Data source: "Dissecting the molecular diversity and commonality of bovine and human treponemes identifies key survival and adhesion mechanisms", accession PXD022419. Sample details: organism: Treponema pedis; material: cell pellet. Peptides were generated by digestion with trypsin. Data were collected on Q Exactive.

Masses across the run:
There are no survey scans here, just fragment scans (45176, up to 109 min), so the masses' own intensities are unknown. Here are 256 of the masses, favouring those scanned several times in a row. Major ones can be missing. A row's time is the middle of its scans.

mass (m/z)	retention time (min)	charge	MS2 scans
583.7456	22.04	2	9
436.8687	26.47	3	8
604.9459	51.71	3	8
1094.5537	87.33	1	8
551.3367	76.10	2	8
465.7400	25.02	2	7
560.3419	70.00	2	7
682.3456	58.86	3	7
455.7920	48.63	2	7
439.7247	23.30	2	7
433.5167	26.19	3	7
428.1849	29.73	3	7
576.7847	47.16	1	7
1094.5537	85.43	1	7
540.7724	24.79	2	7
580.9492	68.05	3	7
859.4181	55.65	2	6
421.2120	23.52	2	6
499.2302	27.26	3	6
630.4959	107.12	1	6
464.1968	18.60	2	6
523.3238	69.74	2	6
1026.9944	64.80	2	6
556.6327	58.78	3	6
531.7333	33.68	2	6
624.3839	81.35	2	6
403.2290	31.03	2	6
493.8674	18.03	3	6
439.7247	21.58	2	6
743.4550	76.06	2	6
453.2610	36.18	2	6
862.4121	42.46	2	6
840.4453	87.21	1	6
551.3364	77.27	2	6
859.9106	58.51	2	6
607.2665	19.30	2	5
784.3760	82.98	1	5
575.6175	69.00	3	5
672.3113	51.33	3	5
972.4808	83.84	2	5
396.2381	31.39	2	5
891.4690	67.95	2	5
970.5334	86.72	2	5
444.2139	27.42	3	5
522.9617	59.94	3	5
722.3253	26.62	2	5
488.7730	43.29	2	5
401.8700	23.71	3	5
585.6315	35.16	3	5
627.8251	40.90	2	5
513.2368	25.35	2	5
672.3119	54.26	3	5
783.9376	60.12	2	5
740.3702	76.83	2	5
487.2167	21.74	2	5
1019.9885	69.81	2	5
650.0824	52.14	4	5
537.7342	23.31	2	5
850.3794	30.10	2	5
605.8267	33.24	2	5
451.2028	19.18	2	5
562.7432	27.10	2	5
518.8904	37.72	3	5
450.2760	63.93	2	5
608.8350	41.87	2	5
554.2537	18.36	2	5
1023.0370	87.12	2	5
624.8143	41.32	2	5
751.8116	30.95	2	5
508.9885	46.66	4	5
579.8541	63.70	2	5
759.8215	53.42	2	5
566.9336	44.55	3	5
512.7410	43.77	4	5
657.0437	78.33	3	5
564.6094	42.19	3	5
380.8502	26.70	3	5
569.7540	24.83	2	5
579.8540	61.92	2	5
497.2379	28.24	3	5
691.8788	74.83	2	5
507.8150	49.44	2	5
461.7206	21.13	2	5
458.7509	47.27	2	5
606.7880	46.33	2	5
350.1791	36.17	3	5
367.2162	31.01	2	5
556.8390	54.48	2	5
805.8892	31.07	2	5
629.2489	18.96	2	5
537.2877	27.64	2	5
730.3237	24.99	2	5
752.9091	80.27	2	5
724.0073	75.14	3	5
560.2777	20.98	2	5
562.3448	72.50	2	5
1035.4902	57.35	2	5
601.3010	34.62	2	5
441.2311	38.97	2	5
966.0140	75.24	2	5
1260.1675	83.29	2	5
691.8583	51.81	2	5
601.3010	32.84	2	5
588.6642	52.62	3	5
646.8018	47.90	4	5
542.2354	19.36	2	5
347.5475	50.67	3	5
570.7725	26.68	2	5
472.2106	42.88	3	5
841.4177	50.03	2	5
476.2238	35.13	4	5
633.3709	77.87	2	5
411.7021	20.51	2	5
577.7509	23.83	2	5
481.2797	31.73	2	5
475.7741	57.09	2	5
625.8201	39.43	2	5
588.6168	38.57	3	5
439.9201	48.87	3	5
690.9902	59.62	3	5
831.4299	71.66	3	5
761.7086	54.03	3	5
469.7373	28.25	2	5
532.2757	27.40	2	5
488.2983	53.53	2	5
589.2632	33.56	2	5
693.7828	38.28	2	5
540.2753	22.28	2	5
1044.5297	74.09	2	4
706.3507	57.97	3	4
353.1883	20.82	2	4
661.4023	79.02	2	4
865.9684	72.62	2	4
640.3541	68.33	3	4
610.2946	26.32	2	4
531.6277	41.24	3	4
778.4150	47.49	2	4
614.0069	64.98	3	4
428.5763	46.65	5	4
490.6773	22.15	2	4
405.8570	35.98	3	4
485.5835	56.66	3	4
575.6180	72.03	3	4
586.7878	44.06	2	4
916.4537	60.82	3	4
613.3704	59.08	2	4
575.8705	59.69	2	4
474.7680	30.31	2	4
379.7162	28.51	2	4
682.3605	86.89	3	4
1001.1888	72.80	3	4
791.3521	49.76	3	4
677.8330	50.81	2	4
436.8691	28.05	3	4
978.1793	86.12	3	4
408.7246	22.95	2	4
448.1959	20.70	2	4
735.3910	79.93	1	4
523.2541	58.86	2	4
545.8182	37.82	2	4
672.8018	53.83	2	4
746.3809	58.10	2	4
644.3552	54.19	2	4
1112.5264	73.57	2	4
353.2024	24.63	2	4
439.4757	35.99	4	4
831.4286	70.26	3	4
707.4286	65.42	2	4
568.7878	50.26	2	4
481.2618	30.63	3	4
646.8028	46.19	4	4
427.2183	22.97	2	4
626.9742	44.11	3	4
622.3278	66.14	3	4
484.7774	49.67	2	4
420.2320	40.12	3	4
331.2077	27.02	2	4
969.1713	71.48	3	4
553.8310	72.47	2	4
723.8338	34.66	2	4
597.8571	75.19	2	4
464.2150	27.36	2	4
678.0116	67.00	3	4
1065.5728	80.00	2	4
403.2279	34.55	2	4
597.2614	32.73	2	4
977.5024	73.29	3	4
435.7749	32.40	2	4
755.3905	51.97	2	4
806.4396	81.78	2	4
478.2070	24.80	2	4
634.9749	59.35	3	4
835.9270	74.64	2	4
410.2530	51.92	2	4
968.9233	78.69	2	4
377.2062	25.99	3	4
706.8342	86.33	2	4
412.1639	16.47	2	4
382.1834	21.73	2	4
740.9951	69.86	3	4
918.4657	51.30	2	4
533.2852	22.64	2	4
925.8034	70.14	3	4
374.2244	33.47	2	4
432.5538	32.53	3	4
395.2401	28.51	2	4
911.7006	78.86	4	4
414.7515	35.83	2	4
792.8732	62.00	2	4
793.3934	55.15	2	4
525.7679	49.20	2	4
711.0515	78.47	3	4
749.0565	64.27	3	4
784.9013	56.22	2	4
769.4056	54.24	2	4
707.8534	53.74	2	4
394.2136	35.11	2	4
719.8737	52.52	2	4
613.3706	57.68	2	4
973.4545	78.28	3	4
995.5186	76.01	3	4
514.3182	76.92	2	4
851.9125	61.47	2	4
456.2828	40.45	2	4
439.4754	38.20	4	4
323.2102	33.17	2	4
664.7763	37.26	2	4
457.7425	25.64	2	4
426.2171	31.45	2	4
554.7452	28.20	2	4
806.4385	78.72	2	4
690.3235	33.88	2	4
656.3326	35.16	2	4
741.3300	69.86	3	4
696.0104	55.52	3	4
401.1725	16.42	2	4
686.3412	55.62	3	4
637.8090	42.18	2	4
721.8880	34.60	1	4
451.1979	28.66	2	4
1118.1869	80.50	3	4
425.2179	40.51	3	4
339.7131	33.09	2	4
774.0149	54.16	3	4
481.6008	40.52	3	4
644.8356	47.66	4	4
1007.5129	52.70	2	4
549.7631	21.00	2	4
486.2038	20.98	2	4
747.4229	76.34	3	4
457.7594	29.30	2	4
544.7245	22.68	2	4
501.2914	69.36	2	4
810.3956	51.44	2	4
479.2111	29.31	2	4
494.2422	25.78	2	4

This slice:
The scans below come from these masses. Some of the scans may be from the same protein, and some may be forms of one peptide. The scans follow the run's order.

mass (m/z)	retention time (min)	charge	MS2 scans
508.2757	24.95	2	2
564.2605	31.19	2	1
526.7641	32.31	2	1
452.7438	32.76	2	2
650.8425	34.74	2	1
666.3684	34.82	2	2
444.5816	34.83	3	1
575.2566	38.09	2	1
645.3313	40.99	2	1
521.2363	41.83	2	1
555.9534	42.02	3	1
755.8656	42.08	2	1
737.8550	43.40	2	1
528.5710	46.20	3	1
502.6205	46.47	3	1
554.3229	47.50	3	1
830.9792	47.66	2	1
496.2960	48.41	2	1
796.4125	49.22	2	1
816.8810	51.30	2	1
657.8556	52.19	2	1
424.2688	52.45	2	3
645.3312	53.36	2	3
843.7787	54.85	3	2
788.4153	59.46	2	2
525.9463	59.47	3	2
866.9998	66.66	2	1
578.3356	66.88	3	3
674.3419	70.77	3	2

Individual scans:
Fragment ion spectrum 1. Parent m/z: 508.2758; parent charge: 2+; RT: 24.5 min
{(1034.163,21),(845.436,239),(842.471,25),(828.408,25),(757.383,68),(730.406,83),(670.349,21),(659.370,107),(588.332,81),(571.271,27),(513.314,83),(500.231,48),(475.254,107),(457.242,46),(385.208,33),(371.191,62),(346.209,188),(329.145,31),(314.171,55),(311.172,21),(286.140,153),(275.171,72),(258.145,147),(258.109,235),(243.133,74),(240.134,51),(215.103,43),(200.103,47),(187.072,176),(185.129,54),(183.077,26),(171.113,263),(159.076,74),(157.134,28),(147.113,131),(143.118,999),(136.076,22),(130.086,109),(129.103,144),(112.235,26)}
Suggested sequence: AVDAALEAQK
Posterior probability: 99%
Peak labels:
m/z 147.113: y1
m/z 275.171: y2
m/z 346.209: y3
m/z 475.254: y4
m/z 588.332: y5
m/z 659.370: y6
m/z 730.406: y7
m/z 845.436: y8
m/z 171.113: b2
m/z 286.140: b3
m/z 670.349: b7
m/z 129.103: y1-H2O
m/z 130.086: y1-NH3
m/z 457.242: y4-H2O
m/z 828.408: y8-NH3
m/z 143.118: a2
m/z 258.145: a3
m/z 157.134: internal AL-CO
m/z 159.076: internal DA-CO
m/z 185.129: internal AL
m/z 187.072: internal DA
m/z 200.103: internal AQ
m/z 215.103: internal VD
m/z 243.133: internal LE
m/z 258.109: internal DAA
m/z 314.171: internal ALE
m/z 329.145: internal EAQ
m/z 371.191: internal DAAL
m/z 385.208: internal AALE

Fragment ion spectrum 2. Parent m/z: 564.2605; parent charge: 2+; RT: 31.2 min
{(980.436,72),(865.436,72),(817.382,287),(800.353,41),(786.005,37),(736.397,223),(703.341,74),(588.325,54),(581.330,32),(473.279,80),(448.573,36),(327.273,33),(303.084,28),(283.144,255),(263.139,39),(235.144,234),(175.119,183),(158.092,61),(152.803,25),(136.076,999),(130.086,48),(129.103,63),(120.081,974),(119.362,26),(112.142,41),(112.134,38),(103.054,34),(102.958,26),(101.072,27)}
Suggested sequence: FYNDDNALR
Posterior probability: 99%
Peak labels:
m/z 175.119: y1
m/z 473.279: y4
m/z 703.341: y6
m/z 817.382: y7
m/z 980.436: y8
m/z 158.092: y1-NH3
m/z 800.353: y7-NH3
m/z 283.144: a2
m/z 120.081: imm(F)
m/z 136.076: imm(Y)

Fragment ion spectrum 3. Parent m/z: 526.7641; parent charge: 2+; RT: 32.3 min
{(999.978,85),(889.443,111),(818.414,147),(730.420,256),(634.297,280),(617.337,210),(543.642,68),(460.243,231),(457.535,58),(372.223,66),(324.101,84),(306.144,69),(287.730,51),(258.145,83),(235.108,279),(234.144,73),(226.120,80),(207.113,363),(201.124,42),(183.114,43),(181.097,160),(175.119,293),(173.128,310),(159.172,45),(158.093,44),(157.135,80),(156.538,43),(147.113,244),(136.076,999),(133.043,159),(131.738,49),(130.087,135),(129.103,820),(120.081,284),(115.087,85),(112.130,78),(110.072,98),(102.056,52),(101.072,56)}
Suggested sequence: YAALC[Carbamidomethyl]EAVR
Posterior probability: 99%
Peak labels:
m/z 175.119: y1
m/z 634.297: y5
m/z 818.414: y7
m/z 889.443: y8
m/z 235.108: b2
m/z 306.144: b3
m/z 158.093: y1-NH3
m/z 207.113: a2
m/z 102.056: imm(E)
m/z 133.043: imm(C(cam))
m/z 136.076: imm(Y)

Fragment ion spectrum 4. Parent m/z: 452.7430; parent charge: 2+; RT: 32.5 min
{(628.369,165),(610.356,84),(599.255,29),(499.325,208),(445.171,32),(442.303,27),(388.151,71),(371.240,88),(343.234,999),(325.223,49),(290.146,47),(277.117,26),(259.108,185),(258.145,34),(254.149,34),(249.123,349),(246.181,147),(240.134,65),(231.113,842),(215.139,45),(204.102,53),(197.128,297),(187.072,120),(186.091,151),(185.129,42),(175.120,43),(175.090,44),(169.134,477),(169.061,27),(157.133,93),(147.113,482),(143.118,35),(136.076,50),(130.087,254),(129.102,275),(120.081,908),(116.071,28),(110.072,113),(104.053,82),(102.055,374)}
Suggested sequence: EFEGVPVK
Posterior probability: 99%
Peak labels:
m/z 147.113: y1
m/z 246.181: y2
m/z 343.234: y3
m/z 442.303: y4
m/z 499.325: y5
m/z 628.369: y6
m/z 277.117: b2
m/z 129.102: y1-H2O
m/z 130.087: y1-NH3
m/z 325.223: y3-H2O
m/z 610.356: y6-H2O
m/z 259.108: b2-H2O
m/z 388.151: b3-H2O
m/z 445.171: b4-H2O
m/z 102.055: a1
m/z 249.123: a2
m/z 169.061: internal EG-H2O
m/z 169.134: internal VP-CO
m/z 187.072: internal EG
m/z 197.128: internal VP
m/z 254.149: internal GVP
m/z 120.081: imm(F)

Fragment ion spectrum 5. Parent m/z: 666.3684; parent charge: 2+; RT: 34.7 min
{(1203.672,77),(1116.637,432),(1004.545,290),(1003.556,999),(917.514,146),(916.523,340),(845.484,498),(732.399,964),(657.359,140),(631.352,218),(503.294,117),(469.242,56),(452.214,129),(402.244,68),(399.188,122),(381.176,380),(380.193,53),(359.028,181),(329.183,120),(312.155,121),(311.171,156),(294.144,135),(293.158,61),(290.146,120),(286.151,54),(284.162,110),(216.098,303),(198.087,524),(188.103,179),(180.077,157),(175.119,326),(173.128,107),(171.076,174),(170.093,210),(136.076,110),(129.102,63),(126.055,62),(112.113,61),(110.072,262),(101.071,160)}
Suggested sequence: QSISAITQTVQR
Posterior probability: 99%
Peak labels:
m/z 175.119: y1
m/z 402.244: y3
m/z 503.294: y4
m/z 631.352: y5
m/z 732.399: y6
m/z 845.484: y7
m/z 916.523: y8
m/z 1003.556: y9
m/z 1116.637: y10
m/z 1203.672: y11
m/z 216.098: b2
m/z 329.183: b3
m/z 286.151: y2-NH3
m/z 198.087: b2-H2O
m/z 311.171: b3-H2O
m/z 312.155: b3-NH3
m/z 399.188: b4-NH3
m/z 469.242: b5-H2O
m/z 101.071: a1
m/z 188.103: a2
m/z 657.359: precursor-H2O 2+

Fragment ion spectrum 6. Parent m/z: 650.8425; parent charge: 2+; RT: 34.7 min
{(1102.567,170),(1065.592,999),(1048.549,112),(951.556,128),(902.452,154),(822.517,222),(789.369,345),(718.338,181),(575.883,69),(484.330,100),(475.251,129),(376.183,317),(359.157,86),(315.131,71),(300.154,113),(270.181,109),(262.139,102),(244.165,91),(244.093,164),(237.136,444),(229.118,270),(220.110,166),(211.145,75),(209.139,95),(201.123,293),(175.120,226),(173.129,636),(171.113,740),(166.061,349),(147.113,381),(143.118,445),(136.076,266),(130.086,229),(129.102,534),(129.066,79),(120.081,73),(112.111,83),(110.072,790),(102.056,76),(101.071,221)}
Suggested sequence: VAVELANEVNDK
Posterior probability: 99%
Peak labels:
m/z 147.113: y1
m/z 262.139: y2
m/z 376.183: y3
m/z 475.251: y4
m/z 718.338: y6
m/z 789.369: y7
m/z 902.452: y8
m/z 171.113: b2
m/z 270.181: b3
m/z 129.102: y1-H2O
m/z 130.086: y1-NH3
m/z 359.157: y3-NH3
m/z 143.118: a2
m/z 300.154: internal AVE
m/z 315.131: internal ANE
m/z 102.056: imm(E)

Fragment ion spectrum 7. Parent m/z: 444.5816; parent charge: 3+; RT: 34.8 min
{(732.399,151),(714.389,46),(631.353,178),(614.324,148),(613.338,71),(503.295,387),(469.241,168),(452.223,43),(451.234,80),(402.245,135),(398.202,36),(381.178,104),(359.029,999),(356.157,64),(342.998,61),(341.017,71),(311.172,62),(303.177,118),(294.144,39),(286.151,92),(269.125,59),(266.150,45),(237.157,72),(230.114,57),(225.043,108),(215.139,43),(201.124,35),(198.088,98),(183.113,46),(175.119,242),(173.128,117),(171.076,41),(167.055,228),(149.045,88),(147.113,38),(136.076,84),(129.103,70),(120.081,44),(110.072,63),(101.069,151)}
The same neutral mass as scan 5, at another charge and at about the same time. Recurring here: that scan's y1, y3, y4, y5 and y6.
Suggested sequence: QSISAITQTVQR
Posterior probability: 99%
Peak labels:
m/z 175.119: y1
m/z 303.177: y2
m/z 402.245: y3
m/z 503.295: y4
m/z 631.353: y5
m/z 732.399: y6
m/z 286.151: y2-NH3
m/z 613.338: y5-H2O
m/z 614.324: y5-NH3
m/z 714.389: y6-H2O
m/z 198.088: b2-H2O
m/z 311.172: b3-H2O
m/z 398.202: b4-H2O
m/z 469.241: b5-H2O
m/z 101.069: a1
m/z 173.128: internal SI-CO
m/z 183.113: internal SI-H2O
m/z 201.124: internal SI
m/z 215.139: internal IT
m/z 230.114: internal TQ

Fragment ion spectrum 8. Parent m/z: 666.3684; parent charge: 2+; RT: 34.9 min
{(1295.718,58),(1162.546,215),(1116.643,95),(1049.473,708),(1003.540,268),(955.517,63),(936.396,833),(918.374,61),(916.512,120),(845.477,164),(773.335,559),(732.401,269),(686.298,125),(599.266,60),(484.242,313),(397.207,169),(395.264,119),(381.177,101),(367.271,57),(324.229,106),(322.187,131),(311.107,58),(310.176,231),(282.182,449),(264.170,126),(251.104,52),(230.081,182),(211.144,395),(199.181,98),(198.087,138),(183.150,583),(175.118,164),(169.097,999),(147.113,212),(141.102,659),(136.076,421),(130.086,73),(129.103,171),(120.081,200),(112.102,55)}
The same precursor as scan 5 and at about the same time. Recurring here: that scan's y1, y6, y7, y8, y9 and y10.
Suggested sequence: QSISAITQTVQR
Posterior probability: 90%
Peak labels:
m/z 175.118: y1
m/z 732.401: y6
m/z 845.477: y7
m/z 916.512: y8
m/z 1003.540: y9
m/z 1116.643: y10
m/z 198.087: b2-H2O
Likely interfering peptide: APILYSSDSSYK/2 at m/z 665.83, with y1 147.113, b2 169.097, b3 282.182, y2 310.176, b4 395.264, y3 397.207, y5 599.266, y6 686.298, y8 936.396, y9 1049.473

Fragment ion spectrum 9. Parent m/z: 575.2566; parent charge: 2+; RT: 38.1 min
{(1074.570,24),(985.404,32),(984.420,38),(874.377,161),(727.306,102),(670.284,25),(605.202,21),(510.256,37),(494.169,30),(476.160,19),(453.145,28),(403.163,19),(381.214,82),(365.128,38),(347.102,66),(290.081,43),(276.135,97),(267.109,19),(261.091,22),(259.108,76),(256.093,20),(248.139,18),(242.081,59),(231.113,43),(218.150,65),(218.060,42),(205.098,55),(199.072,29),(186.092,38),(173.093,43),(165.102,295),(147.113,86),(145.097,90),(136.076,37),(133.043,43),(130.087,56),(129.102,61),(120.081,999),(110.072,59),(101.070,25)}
Suggested sequence: FQFGC[Carbamidomethyl]EYAK
Posterior probability: 99%
Peak labels:
m/z 147.113: y1
m/z 218.150: y2
m/z 381.214: y3
m/z 510.256: y4
m/z 670.284: y5
m/z 727.306: y6
m/z 874.377: y7
m/z 276.135: b2
m/z 129.102: y1-H2O
m/z 130.087: y1-NH3
m/z 984.420: y8-H2O
m/z 259.108: b2-NH3
m/z 248.139: a2
m/z 205.098: internal FG
m/z 218.060: internal GC[Carbamidomethyl]
m/z 290.081: internal C[Carbamidomethyl]E
m/z 347.102: internal GC[Carbamidomethyl]E
m/z 365.128: internal FGC[Carbamidomethyl]
m/z 453.145: internal C[Carbamidomethyl]EY
m/z 494.169: internal FGC[Carbamidomethyl]E
m/z 101.070: imm(Q)
m/z 120.081: imm(F)
m/z 133.043: imm(C(cam))
m/z 136.076: imm(Y)

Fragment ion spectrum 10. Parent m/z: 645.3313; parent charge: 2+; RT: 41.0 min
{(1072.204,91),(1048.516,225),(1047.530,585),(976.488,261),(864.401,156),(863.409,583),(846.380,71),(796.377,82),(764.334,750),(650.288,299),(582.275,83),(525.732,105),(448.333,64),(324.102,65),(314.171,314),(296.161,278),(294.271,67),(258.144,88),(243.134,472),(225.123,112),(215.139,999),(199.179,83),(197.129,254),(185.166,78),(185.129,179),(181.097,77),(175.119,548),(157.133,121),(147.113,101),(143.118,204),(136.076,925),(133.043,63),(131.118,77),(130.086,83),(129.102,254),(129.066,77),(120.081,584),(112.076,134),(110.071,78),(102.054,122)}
Suggested sequence: EIALVNSC[Carbamidomethyl]IDR
Posterior probability: 99%
Peak labels:
m/z 175.119: y1
m/z 650.288: y5
m/z 764.334: y6
m/z 863.409: y7
m/z 976.488: y8
m/z 1047.530: y9
m/z 243.134: b2
m/z 314.171: b3
m/z 846.380: y7-NH3
m/z 225.123: b2-H2O
m/z 296.161: b3-H2O
m/z 102.054: a1
m/z 215.139: a2
m/z 157.133: internal IA-CO
m/z 185.129: internal IA
m/z 133.043: imm(C(cam))

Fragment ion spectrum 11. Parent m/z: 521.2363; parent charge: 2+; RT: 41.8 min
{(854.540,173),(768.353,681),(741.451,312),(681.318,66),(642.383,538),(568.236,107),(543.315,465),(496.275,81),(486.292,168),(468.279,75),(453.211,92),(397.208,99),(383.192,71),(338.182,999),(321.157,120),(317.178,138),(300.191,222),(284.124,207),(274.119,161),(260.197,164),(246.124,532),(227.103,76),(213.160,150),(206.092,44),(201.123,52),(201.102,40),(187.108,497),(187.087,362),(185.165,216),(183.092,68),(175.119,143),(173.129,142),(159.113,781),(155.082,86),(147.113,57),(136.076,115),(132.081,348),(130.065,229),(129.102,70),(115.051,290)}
Suggested sequence: SWSIDDYR
Posterior probability: 99%
Peak labels:
m/z 175.119: y1
m/z 338.182: y2
m/z 453.211: y3
m/z 568.236: y4
m/z 681.318: y5
m/z 768.353: y6
m/z 274.119: b2
m/z 321.157: y2-NH3
m/z 246.124: a2
m/z 136.076: imm(Y)
Likely interfering peptide: SVIVVGPELK/2 at m/z 520.82, with y1 147.113, b2 187.108, y2 260.197, b3 300.191, y4 486.292, y5 543.315, y6 642.383, y7 741.451, y8 854.540

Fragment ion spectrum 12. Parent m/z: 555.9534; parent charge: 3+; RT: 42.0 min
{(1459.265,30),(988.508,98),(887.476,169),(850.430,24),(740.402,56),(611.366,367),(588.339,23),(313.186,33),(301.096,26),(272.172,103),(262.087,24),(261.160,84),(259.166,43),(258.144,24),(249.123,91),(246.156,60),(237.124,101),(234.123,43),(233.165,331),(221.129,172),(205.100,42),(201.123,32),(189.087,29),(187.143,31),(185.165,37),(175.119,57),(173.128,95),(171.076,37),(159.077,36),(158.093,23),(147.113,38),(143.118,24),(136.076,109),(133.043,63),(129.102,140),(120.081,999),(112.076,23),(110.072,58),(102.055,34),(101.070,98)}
Suggested sequence: FLVGTC[Carbamidomethyl]TFEPNKPR
Posterior probability: 99%
Peak labels:
m/z 175.119: y1
m/z 272.172: y2
m/z 611.366: y5
m/z 740.402: y6
m/z 887.476: y7
m/z 988.508: y8
m/z 261.160: b2
m/z 158.093: y1-NH3
m/z 233.165: a2
m/z 159.077: internal GT
m/z 221.129: internal TF-CO
m/z 249.123: internal TF
m/z 258.144: internal VGT
m/z 262.087: internal TC[Carbamidomethyl]
m/z 102.055: imm(E)
m/z 120.081: imm(F)
m/z 133.043: imm(C(cam))

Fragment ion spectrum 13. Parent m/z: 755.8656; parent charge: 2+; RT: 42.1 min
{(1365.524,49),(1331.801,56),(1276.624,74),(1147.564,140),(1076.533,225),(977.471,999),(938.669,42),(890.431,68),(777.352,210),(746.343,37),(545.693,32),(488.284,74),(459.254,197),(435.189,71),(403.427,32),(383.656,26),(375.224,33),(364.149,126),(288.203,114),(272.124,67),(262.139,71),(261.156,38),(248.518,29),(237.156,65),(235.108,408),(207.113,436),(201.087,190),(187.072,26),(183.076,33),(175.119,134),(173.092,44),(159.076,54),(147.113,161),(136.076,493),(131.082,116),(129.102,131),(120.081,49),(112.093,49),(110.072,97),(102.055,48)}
Suggested sequence: YAEAVSIC[Carbamidomethyl]EAEIR
Posterior probability: 99%
Peak labels:
m/z 175.119: y1
m/z 288.203: y2
m/z 488.284: y4
m/z 777.352: y6
m/z 890.431: y7
m/z 977.471: y8
m/z 1076.533: y9
m/z 1147.564: y10
m/z 1276.624: y11
m/z 235.108: b2
m/z 364.149: b3
m/z 435.189: b4
m/z 207.113: a2
m/z 173.092: internal AE-CO
m/z 183.076: internal AE-H2O
m/z 201.087: internal AE
m/z 272.124: internal AEA
m/z 102.055: imm(E)
m/z 136.076: imm(Y)

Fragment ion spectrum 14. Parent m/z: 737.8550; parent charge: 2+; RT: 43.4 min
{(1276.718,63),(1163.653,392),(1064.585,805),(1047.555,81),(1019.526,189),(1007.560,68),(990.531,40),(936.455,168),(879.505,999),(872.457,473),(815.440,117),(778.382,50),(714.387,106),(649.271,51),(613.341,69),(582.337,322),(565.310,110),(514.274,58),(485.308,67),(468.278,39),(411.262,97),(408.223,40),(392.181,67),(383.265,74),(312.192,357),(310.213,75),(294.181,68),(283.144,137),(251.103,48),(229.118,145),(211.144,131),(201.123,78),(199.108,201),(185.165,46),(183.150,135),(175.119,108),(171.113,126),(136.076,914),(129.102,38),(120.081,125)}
Suggested sequence: LDYFGTTVNM[Oxidation]AAR
Posterior probability: 90%
Peak labels:
m/z 175.119: y1
m/z 778.382: y7
m/z 936.455: y9
m/z 229.118: b2
m/z 392.181: b3
m/z 514.274: y5-CH4SO
m/z 613.341: y6-CH4SO
m/z 714.387: y7-CH4SO
m/z 815.440: y8-CH4SO
m/z 872.457: y9-CH4SO
m/z 1019.526: y10-CH4SO
m/z 201.123: a2
m/z 120.081: imm(F)
m/z 136.076: imm(Y)
Likely interfering peptide: TPIVGQPSIPGGPVR/2 at m/z 737.92, with b2 199.108, b3 312.192, b4 411.262, b5 468.278, y6 582.337, y9 879.505, y10 1007.560, y11 1064.585, y12 1163.653

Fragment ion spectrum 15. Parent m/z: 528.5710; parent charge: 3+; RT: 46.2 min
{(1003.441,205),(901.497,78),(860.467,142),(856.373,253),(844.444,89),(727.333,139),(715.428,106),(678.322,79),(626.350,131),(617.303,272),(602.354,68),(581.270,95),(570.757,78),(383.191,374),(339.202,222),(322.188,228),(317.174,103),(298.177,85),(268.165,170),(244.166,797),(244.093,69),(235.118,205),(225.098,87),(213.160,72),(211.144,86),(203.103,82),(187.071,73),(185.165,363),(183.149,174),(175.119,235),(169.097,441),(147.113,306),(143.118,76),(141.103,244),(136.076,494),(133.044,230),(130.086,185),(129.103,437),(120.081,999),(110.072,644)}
Suggested sequence: C[Carbamidomethyl]PVSHFEFEEFR
Posterior probability: 99%
Peak labels:
m/z 175.119: y1
m/z 322.188: y2
m/z 727.333: y5
m/z 856.373: y6
m/z 1003.441: y7
m/z 570.757: y8 2+
m/z 133.044: a1
m/z 110.072: imm(H)
m/z 120.081: imm(F)

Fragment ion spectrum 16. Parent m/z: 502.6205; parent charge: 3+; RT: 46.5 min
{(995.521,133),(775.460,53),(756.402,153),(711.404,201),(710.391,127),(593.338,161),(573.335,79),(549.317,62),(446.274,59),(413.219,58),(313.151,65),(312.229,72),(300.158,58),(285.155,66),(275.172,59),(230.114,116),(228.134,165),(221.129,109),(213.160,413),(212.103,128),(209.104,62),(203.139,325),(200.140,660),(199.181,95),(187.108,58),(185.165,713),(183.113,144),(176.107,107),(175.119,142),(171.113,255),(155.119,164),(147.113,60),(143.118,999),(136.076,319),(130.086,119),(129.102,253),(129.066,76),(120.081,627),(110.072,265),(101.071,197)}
Suggested sequence: AVNLLDAVHAVQQK
Posterior probability: 99%
Peak labels:
m/z 147.113: y1
m/z 275.172: y2
m/z 573.335: y5
m/z 710.391: y6
m/z 995.521: y9
m/z 171.113: b2
m/z 285.155: b3
m/z 129.102: y1-H2O
m/z 130.086: y1-NH3
m/z 143.118: a2
m/z 101.071: imm(Q)
m/z 110.072: imm(H)

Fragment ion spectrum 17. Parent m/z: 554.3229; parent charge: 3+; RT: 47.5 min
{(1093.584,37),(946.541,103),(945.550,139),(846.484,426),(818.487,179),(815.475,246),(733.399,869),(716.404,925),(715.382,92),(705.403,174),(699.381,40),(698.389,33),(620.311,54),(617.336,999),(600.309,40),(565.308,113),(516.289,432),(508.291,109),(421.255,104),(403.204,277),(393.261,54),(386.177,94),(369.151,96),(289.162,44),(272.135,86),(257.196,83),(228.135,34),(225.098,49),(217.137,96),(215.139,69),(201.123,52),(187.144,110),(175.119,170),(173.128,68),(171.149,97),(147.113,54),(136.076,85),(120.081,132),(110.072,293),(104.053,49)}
Suggested sequence: IGIHSGPAIVVTLNNR
Posterior probability: 99%
Peak labels:
m/z 175.119: y1
m/z 289.162: y2
m/z 403.204: y3
m/z 516.289: y4
m/z 617.336: y5
m/z 716.404: y6
m/z 815.475: y7
m/z 421.255: b4
m/z 508.291: b5
m/z 565.308: b6
m/z 733.399: b8
m/z 846.484: b9
m/z 945.550: b10
m/z 272.135: y2-NH3
m/z 386.177: y3-NH3
m/z 600.309: y5-NH3
m/z 698.389: y6-H2O
m/z 699.381: y6-NH3
m/z 715.382: b8-H2O
m/z 393.261: a4
m/z 705.403: a8
m/z 818.487: a9
m/z 173.128: internal VT-CO
m/z 187.144: internal TL-CO
m/z 201.123: internal VT
m/z 215.139: internal TL
m/z 225.098: internal HS
m/z 228.135: internal LN
m/z 110.072: imm(H)

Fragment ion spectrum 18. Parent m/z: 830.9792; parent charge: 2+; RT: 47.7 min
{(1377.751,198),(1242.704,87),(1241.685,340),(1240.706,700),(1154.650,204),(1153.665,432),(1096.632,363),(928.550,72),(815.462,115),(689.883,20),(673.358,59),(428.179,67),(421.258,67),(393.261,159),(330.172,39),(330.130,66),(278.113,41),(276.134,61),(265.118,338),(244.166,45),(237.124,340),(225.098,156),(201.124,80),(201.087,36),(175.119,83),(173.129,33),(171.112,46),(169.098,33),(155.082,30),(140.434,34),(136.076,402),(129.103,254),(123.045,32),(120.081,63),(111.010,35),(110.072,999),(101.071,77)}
The same neutral mass as scan 17, in a different charge state and at about the same time. Recurring here: that scan's b4, y1 and y7.
Suggested sequence: IGIHSGPAIVVTLNNR
Posterior probability: 99%
Peak labels:
m/z 175.119: y1
m/z 815.462: y7
m/z 928.550: y8
m/z 1096.632: y10
m/z 1153.665: y11
m/z 1240.706: y12
m/z 1377.751: y13
m/z 171.112: b2
m/z 421.258: b4
m/z 393.261: a4
m/z 155.082: internal GP
m/z 169.098: internal PA
m/z 173.129: internal VT-CO
m/z 201.124: internal VT
m/z 225.098: internal HS
m/z 110.072: imm(H)

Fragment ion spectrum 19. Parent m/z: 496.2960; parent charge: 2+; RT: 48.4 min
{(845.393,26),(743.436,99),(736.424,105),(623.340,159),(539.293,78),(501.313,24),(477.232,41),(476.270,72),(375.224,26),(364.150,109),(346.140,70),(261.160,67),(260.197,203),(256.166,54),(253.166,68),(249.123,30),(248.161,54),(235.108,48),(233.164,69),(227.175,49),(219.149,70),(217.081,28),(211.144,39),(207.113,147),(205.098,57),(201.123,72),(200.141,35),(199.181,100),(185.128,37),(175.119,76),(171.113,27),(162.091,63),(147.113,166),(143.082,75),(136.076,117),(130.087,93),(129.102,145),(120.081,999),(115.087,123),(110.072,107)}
Suggested sequence: AAILFTDIK
Posterior probability: 99%
Peak labels:
m/z 147.113: y1
m/z 260.197: y2
m/z 375.224: y3
m/z 476.270: y4
m/z 623.340: y5
m/z 736.424: y6
m/z 143.082: b2
m/z 256.166: b3
m/z 129.102: y1-H2O
m/z 130.087: y1-NH3
m/z 115.087: a2
m/z 185.128: internal AI
m/z 199.181: internal IL-CO
m/z 217.081: internal TD
m/z 227.175: internal IL
m/z 233.164: internal LF-CO
m/z 249.123: internal FT
m/z 261.160: internal LF
m/z 346.140: internal FTD-H2O
m/z 364.150: internal FTD
m/z 477.232: internal LFTD
m/z 120.081: imm(F)

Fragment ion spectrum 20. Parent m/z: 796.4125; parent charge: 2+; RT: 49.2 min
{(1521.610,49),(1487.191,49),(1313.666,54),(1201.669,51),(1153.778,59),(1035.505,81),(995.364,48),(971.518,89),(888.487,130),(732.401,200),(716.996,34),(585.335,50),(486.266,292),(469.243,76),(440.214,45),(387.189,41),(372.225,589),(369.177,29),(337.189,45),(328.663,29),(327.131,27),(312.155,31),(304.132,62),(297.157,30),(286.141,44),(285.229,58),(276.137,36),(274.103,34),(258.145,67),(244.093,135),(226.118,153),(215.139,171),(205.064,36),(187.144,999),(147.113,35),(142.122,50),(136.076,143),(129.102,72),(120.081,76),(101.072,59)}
Suggested sequence: TIGDAVM[Oxidation]GVFVNPQK
Posterior probability: 99%
Peak labels:
m/z 147.113: y1
m/z 372.225: y3
m/z 486.266: y4
m/z 585.335: y5
m/z 732.401: y6
m/z 888.487: y8
m/z 215.139: b2
m/z 387.189: b4
m/z 129.102: y1-H2O
m/z 258.145: y2-NH3
m/z 469.243: y4-NH3
m/z 369.177: b4-H2O
m/z 440.214: b5-H2O
m/z 187.144: a2
m/z 205.064: internal M[Oxidation]G
m/z 226.118: internal PQ
m/z 244.093: internal GDA
m/z 286.141: internal IGD
m/z 304.132: internal VM[Oxidation]G
m/z 101.072: imm(Q)
m/z 120.081: imm(F)

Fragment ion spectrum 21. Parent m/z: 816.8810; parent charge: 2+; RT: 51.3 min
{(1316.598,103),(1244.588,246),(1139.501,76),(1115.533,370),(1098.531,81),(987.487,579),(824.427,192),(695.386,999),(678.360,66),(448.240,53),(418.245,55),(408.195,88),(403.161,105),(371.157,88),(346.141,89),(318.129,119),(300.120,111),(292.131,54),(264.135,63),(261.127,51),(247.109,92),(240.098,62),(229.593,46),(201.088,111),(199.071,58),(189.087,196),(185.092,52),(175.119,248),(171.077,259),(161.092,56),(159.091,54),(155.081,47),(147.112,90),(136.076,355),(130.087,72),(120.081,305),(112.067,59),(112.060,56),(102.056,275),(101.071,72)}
Suggested sequence: TSEAEQYEPYFLR
Posterior probability: 99%
Peak labels:
m/z 175.119: y1
m/z 695.386: y5
m/z 824.427: y6
m/z 987.487: y7
m/z 1115.533: y8
m/z 1244.588: y9
m/z 189.087: b2
m/z 318.129: b3
m/z 418.245: y3-NH3
m/z 678.360: y5-NH3
m/z 1098.531: y8-NH3
m/z 171.077: b2-H2O
m/z 300.120: b3-H2O
m/z 371.157: b4-H2O
m/z 161.092: a2
m/z 201.088: internal EA
m/z 101.071: imm(Q)
m/z 102.056: imm(E)
m/z 120.081: imm(F)
m/z 136.076: imm(Y)

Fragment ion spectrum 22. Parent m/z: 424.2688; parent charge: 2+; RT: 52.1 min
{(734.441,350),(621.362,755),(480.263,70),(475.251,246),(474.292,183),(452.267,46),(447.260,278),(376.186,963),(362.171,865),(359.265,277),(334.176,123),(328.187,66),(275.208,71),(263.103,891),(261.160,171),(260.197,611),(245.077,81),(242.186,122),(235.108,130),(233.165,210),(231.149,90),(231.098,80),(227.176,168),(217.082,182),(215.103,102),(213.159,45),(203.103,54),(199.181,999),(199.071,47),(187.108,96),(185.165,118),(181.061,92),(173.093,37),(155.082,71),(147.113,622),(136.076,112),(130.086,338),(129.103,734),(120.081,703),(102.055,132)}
Suggested sequence: ILFDVIK
Posterior probability: 98%
Peak labels:
m/z 147.113: y1
m/z 260.197: y2
m/z 359.265: y3
m/z 474.292: y4
m/z 621.362: y5
m/z 734.441: y6
m/z 227.176: b2
m/z 129.103: y1-H2O
m/z 130.086: y1-NH3
m/z 242.186: y2-H2O
m/z 199.181: a2
m/z 185.165: internal VI-CO
m/z 187.108: internal DV-CO
m/z 213.159: internal VI
m/z 215.103: internal DV
m/z 233.165: internal LF-CO
m/z 235.108: internal FD-CO
m/z 261.160: internal LF
m/z 263.103: internal FD
m/z 328.187: internal DVI
m/z 362.171: internal FDV
m/z 376.186: internal LFD
m/z 120.081: imm(F)

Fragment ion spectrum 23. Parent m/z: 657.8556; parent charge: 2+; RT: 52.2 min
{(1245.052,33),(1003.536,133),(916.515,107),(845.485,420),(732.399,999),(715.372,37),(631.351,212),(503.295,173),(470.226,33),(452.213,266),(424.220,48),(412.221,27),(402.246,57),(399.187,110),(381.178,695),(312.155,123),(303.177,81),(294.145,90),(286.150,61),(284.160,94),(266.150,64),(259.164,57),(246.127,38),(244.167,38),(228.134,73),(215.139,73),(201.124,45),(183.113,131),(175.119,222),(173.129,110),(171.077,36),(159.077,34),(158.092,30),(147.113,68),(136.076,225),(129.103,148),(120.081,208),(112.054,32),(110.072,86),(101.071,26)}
Relative to scan 5, the neutral mass is about 17.03 Da lighter. The peaks in common include scan 5's y1, y3, y4, y5, y6, y7 and y8. Moved by the same mass: scan 5's b3 to 312.155.
Suggested sequence: [Gln->pyro-Glu]-QSISAITQTVQR
Posterior probability: 99%
Peak labels:
m/z 175.119: y1
m/z 303.177: y2
m/z 402.246: y3
m/z 503.295: y4
m/z 631.351: y5
m/z 732.399: y6
m/z 845.485: y7
m/z 916.515: y8
m/z 312.155: b3
m/z 399.187: b4
m/z 470.226: b5
m/z 158.092: y1-NH3
m/z 286.150: y2-NH3
m/z 715.372: y6-NH3
m/z 294.145: b3-H2O
m/z 381.178: b4-H2O
m/z 452.213: b5-H2O
m/z 171.077: a2
m/z 284.160: a3
m/z 159.077: internal SA
m/z 173.129: internal SI-CO
m/z 183.113: internal SI-H2O
m/z 201.124: internal SI
m/z 215.139: internal IT
m/z 228.134: internal VQ
m/z 101.071: imm(Q)

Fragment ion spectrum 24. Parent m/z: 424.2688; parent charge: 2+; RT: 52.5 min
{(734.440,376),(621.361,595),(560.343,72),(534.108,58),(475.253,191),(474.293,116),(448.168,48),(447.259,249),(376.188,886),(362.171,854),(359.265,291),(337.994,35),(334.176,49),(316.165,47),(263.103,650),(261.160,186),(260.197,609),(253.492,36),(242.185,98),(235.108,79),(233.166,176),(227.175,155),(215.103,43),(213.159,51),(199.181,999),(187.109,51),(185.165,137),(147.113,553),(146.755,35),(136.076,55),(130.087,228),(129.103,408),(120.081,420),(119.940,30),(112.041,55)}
The same precursor as scan 22 and at about the same time. Shared peaks include that scan's b2, y1, y2, y3, y4, y5 and y6.
Suggested sequence: ILFDVIK
Posterior probability: 95%
Peak labels:
m/z 147.113: y1
m/z 260.197: y2
m/z 359.265: y3
m/z 474.293: y4
m/z 621.361: y5
m/z 734.440: y6
m/z 227.175: b2
m/z 129.103: y1-H2O
m/z 130.087: y1-NH3
m/z 242.185: y2-H2O
m/z 199.181: a2
m/z 185.165: internal VI-CO
m/z 187.109: internal DV-CO
m/z 213.159: internal VI
m/z 215.103: internal DV
m/z 233.166: internal LF-CO
m/z 235.108: internal FD-CO
m/z 261.160: internal LF
m/z 263.103: internal FD
m/z 362.171: internal FDV
m/z 376.188: internal LFD
m/z 475.253: internal LFDV
m/z 120.081: imm(F)

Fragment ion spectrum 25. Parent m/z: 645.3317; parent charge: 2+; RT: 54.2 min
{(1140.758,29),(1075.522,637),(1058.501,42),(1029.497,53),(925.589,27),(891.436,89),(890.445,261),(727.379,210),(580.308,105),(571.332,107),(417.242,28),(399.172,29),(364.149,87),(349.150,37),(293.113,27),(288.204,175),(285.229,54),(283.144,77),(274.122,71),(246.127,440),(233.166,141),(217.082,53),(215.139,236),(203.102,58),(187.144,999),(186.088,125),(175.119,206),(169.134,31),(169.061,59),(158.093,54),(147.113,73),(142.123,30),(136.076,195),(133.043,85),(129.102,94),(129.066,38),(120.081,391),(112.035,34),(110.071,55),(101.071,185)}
Suggested sequence: TLGQYFYELR
Posterior probability: 99%
Peak labels:
m/z 175.119: y1
m/z 288.204: y2
m/z 417.242: y3
m/z 580.308: y4
m/z 727.379: y5
m/z 890.445: y6
m/z 1075.522: y8
m/z 215.139: b2
m/z 158.093: y1-NH3
m/z 1058.501: y8-NH3
m/z 187.144: a2
m/z 186.088: internal GQ
m/z 293.113: internal YE
m/z 349.150: internal GQY
m/z 101.071: imm(Q)
m/z 120.081: imm(F)
m/z 136.076: imm(Y)

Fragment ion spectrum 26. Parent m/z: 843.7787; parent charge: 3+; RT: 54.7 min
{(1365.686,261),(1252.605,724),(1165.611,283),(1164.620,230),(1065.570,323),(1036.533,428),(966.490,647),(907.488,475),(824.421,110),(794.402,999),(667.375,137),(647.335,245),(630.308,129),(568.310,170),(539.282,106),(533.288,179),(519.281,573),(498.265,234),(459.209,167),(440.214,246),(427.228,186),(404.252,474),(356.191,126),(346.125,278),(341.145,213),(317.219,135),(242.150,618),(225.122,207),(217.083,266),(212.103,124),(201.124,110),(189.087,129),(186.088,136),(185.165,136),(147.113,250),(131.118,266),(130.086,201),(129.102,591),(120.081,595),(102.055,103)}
Suggested sequence: IQNAAKPNEVVISEELFQDSGIK
Posterior probability: 99%
Peak labels:
m/z 147.113: y1
m/z 317.219: y3
m/z 404.252: y4
m/z 519.281: y5
m/z 647.335: y6
m/z 794.402: y7
m/z 907.488: y8
m/z 1036.533: y9
m/z 1252.605: y11
m/z 1365.686: y12
m/z 242.150: b2
m/z 356.191: b3
m/z 427.228: b4
m/z 498.265: b5
m/z 966.490: b9
m/z 1065.570: b10
m/z 533.288: b10 2+
m/z 1164.620: b11
m/z 129.102: y1-H2O
m/z 130.086: y1-NH3
m/z 630.308: y6-NH3
m/z 225.122: b2-NH3
m/z 186.088: internal NA
m/z 189.087: internal SE-CO
m/z 201.124: internal IS
m/z 212.103: internal PN
m/z 217.083: internal SE
m/z 341.145: internal PNE
m/z 346.125: internal SEE
m/z 440.214: internal PNEV
m/z 459.209: internal ISEE
m/z 539.282: internal PNEVV
m/z 102.055: imm(E)
m/z 120.081: imm(F)

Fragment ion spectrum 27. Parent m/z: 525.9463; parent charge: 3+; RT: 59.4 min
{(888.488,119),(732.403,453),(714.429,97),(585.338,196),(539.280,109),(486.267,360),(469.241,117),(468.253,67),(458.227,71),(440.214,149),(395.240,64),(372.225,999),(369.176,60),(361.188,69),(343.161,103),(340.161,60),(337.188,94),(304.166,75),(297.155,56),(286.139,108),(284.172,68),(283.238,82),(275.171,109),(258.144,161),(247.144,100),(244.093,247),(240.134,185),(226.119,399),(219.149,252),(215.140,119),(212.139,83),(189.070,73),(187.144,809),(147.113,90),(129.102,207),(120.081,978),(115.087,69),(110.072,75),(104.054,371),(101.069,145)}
Compared with scan 20, the neutral mass is about 15.99 Da lighter. The peaks in common include scan 20's b2, y1, y3, y4, y5, y6 and y8.
Suggested sequence: TIGDAVMGVFVNPQK
Posterior probability: 99%
Peak labels:
m/z 147.113: y1
m/z 275.171: y2
m/z 372.225: y3
m/z 486.267: y4
m/z 585.338: y5
m/z 732.403: y6
m/z 888.488: y8
m/z 215.140: b2
m/z 458.227: b5
m/z 129.102: y1-H2O
m/z 258.144: y2-NH3
m/z 468.253: y4-H2O
m/z 469.241: y4-NH3
m/z 369.176: b4-H2O
m/z 440.214: b5-H2O
m/z 539.280: b6-H2O
m/z 187.144: a2
m/z 189.070: internal MG
m/z 219.149: internal VF-CO
m/z 226.119: internal PQ
m/z 244.093: internal GDA
m/z 247.144: internal VF
m/z 286.139: internal IGD
m/z 304.166: internal GVF
m/z 340.161: internal NPQ
m/z 343.161: internal GDAV
m/z 361.188: internal FVN
m/z 101.069: imm(Q)
m/z 104.054: imm(M)
m/z 120.081: imm(F)

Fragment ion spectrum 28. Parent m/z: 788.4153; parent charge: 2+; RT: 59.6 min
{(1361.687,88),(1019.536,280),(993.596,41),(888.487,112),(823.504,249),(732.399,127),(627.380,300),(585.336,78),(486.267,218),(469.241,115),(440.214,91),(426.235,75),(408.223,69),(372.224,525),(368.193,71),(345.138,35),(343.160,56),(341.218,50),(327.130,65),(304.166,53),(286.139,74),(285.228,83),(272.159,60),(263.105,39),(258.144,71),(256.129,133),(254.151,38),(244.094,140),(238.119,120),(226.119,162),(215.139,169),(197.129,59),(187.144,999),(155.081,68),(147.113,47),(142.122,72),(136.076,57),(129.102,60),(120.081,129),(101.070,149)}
The same neutral mass as scan 27, in a different charge state and at about the same time. The peaks in common include scan 27's b2, y1, y3, y4, y5, y6 and y8.
Suggested sequence: TIGDAVMGVFVNPQK
Posterior probability: 99%
Peak labels:
m/z 147.113: y1
m/z 372.224: y3
m/z 486.267: y4
m/z 585.336: y5
m/z 732.399: y6
m/z 888.487: y8
m/z 1019.536: y9
m/z 1361.687: y13
m/z 215.139: b2
m/z 272.159: b3
m/z 129.102: y1-H2O
m/z 258.144: y2-NH3
m/z 469.241: y4-NH3
m/z 197.129: b2-H2O
m/z 254.151: b3-H2O
m/z 440.214: b5-H2O
m/z 187.144: a2
m/z 226.119: internal PQ
m/z 244.094: internal GDA
m/z 286.139: internal IGD
m/z 304.166: internal GVF
m/z 343.160: internal GDAV
m/z 101.070: imm(Q)
m/z 120.081: imm(F)

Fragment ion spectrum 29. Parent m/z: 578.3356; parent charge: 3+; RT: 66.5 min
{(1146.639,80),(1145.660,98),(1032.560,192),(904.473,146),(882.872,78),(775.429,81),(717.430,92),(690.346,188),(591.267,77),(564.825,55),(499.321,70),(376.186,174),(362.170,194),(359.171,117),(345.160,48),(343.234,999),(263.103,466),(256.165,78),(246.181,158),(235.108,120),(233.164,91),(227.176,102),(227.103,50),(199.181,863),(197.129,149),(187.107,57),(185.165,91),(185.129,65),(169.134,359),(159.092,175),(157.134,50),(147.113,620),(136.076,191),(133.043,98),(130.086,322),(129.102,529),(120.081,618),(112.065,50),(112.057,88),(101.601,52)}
Compared with scan 4, this peptide measures about 828.51 Da heavier. Recurring here: scan 4's y1, y2, y3 and y5.
Suggested sequence: ILFDVIKEFEGVPVK
Posterior probability: 99%
Peak labels:
m/z 147.113: y1
m/z 246.181: y2
m/z 343.234: y3
m/z 499.321: y5
m/z 775.429: y7
m/z 904.473: y8
m/z 1032.560: y9
m/z 1145.660: y10
m/z 227.176: b2
m/z 129.102: y1-H2O
m/z 130.086: y1-NH3
m/z 564.825: y10-NH3 2+
m/z 199.181: a2
m/z 169.134: internal VP-CO
m/z 197.129: internal VP
m/z 235.108: internal FD-CO
m/z 263.103: internal FD
m/z 362.170: internal FDV
m/z 376.186: internal LFD
m/z 120.081: imm(F)

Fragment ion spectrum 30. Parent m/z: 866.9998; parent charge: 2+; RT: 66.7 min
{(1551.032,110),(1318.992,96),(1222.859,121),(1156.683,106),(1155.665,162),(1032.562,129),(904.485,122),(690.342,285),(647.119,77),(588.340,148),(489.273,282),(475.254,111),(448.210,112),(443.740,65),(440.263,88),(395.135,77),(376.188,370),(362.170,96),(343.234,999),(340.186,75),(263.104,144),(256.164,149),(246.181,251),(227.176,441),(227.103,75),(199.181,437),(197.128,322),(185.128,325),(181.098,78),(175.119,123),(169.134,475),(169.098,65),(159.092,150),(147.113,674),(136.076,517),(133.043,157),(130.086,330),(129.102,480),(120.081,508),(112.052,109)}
The same neutral mass as scan 29, at another charge and at about the same time. Shared peaks include scan 29's b2, y1, y2, y3, y8 and y9.
Suggested sequence: ILFDVIKEFEGVPVK
Posterior probability: 99%
Peak labels:
m/z 147.113: y1
m/z 246.181: y2
m/z 343.234: y3
m/z 904.485: y8
m/z 1032.562: y9
m/z 227.176: b2
m/z 489.273: b4
m/z 588.340: b5
m/z 129.102: y1-H2O
m/z 130.086: y1-NH3
m/z 443.740: y8-H2O 2+
m/z 199.181: a2
m/z 169.134: internal VP-CO
m/z 197.128: internal VP
m/z 263.104: internal FD
m/z 362.170: internal FDV
m/z 376.188: internal LFD
m/z 475.254: internal LFDV
m/z 120.081: imm(F)

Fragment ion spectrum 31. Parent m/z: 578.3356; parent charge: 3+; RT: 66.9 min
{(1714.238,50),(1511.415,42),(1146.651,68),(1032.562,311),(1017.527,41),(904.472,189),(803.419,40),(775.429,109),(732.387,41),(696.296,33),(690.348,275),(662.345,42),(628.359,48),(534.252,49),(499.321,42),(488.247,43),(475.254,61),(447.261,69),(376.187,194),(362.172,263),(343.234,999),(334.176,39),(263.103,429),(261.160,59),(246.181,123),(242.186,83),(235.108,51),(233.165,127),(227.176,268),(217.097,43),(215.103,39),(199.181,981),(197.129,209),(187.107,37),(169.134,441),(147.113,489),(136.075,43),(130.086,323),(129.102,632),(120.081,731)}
Same precursor as scan 29 and at about the same time. Recurring here: that scan's b2, y1, y2, y3, y5, y7, y8 and y9.
Suggested sequence: ILFDVIKEFEGVPVK
Posterior probability: 99%
Peak labels:
m/z 147.113: y1
m/z 246.181: y2
m/z 343.234: y3
m/z 499.321: y5
m/z 628.359: y6
m/z 775.429: y7
m/z 904.472: y8
m/z 1032.562: y9
m/z 227.176: b2
m/z 129.102: y1-H2O
m/z 130.086: y1-NH3
m/z 199.181: a2
m/z 169.134: internal VP-CO
m/z 187.107: internal DV-CO
m/z 197.129: internal VP
m/z 215.103: internal DV
m/z 233.165: internal LF-CO
m/z 235.108: internal FD-CO
m/z 242.186: internal IK
m/z 261.160: internal LF
m/z 263.103: internal FD
m/z 362.172: internal FDV
m/z 376.187: internal LFD
m/z 475.254: internal LFDV
m/z 534.252: internal KEFE
m/z 120.081: imm(F)

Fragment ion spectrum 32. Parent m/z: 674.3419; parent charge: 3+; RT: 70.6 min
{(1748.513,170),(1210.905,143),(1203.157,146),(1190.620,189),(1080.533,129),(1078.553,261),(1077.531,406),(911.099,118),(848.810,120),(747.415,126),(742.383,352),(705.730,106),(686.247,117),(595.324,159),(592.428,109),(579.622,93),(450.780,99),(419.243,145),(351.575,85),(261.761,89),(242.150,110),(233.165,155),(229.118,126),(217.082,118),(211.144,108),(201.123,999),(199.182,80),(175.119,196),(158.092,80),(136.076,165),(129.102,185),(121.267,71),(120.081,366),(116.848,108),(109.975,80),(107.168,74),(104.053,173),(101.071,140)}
Suggested sequence: DLMGSDVLISDQSLQIMR
Posterior probability: 90%
Peak labels:
m/z 175.119: y1
m/z 419.243: y3
m/z 747.415: y6
m/z 1077.531: y9
m/z 1190.620: y10
m/z 229.118: b2
m/z 158.092: y1-NH3
m/z 201.123: a2
m/z 101.071: imm(Q)
m/z 104.053: imm(M)

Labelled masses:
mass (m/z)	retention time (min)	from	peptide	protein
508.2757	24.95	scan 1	AVDAALEAQK	Adenylate/guanylate cyclase catalytic (S5ZR62)
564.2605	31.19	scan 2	FYNDDNALR	csn1
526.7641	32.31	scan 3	YAALC[Carbamidomethyl]EAVR	csn1
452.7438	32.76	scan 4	EFEGVPVK	Adenylate/guanylate cyclase catalytic (S5ZR62)
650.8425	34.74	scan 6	VAVELANEVNDK	csn1
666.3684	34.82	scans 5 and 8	QSISAITQTVQR	Adenylate/guanylate cyclase catalytic (S5ZR62)
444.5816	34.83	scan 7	QSISAITQTVQR	Adenylate/guanylate cyclase catalytic (S5ZR62)
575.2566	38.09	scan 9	FQFGC[Carbamidomethyl]EYAK	Zn-dependent protease (A0AA87NUG7)
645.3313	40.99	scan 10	EIALVNSC[Carbamidomethyl]IDR	csn1
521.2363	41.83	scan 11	SWSIDDYR	Zn-dependent protease (A0AA87NUG7)
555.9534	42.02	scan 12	FLVGTC[Carbamidomethyl]TFEPNKPR	csn1
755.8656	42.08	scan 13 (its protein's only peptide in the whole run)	YAEAVSIC[Carbamidomethyl]EAEIR	TPR protein (S6A2J4) (rests on one peptide)
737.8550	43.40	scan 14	LDYFGTTVNM[Oxidation]AAR	Adenylate/guanylate cyclase catalytic (S5ZR62)
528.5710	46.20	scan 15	C[Carbamidomethyl]PVSHFEFEEFR	csn1
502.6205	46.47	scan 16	AVNLLDAVHAVQQK	csn1
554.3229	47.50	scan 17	IGIHSGPAIVVTLNNR	Adenylate/guanylate cyclase catalytic (S5ZR62)
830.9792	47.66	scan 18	IGIHSGPAIVVTLNNR	Adenylate/guanylate cyclase catalytic (S5ZR62)
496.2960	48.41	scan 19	AAILFTDIK	Adenylate/guanylate cyclase catalytic (S5ZR62)
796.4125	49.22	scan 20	TIGDAVM[Oxidation]GVFVNPQK	Adenylate/guanylate cyclase catalytic (S5ZR62)
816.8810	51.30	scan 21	TSEAEQYEPYFLR	csn1
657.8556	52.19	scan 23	[Gln->pyro-Glu]-QSISAITQTVQR	Adenylate/guanylate cyclase catalytic (S5ZR62)
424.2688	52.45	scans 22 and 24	ILFDVIK	Adenylate/guanylate cyclase catalytic (S5ZR62)
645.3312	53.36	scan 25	TLGQYFYELR	csn1
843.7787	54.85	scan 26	IQNAAKPNEVVISEELFQDSGIK	Adenylate/guanylate cyclase catalytic (S5ZR62)
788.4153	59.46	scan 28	TIGDAVMGVFVNPQK	Adenylate/guanylate cyclase catalytic (S5ZR62)
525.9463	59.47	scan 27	TIGDAVMGVFVNPQK	Adenylate/guanylate cyclase catalytic (S5ZR62)
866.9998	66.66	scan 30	ILFDVIKEFEGVPVK	Adenylate/guanylate cyclase catalytic (S5ZR62)
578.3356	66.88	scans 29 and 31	ILFDVIKEFEGVPVK	Adenylate/guanylate cyclase catalytic (S5ZR62)
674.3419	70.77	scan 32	DLMGSDVLISDQSLQIMR	Adenylate/guanylate cyclase catalytic (S5ZR62)

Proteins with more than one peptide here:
- Scans 1, 4, 5, 7, 8, 14, 17, 18, 19, 20, 22, 23, 24, 26, 27, 28, 29, 30, 31 and 32: 11 peptides of Adenylate/guanylate cyclase catalytic (TPE_0017, S5ZR62, Treponema pedis). These scans cover residues 162-188, 212-251 and 270-333 of its 353 residues.
- Scans 2, 3, 6, 10, 12, 15, 16, 21 and 25: 9 peptides of CRISPR-associated endonuclease Cas9 (csn1, S6A330, Treponema pedis). These scans cover residues 130-142, 199-208, 261-286, 493-503, 659-670, 929-937, 969-977 and 1150-1163 of its 1282 residues.
- Scans 9 and 11: 2 peptides of Zn-dependent protease (HMPREF9195_00437, A0AA87NUG7, Treponema medium). These scans cover residues 389-396 and 399-407 of its 481 residues.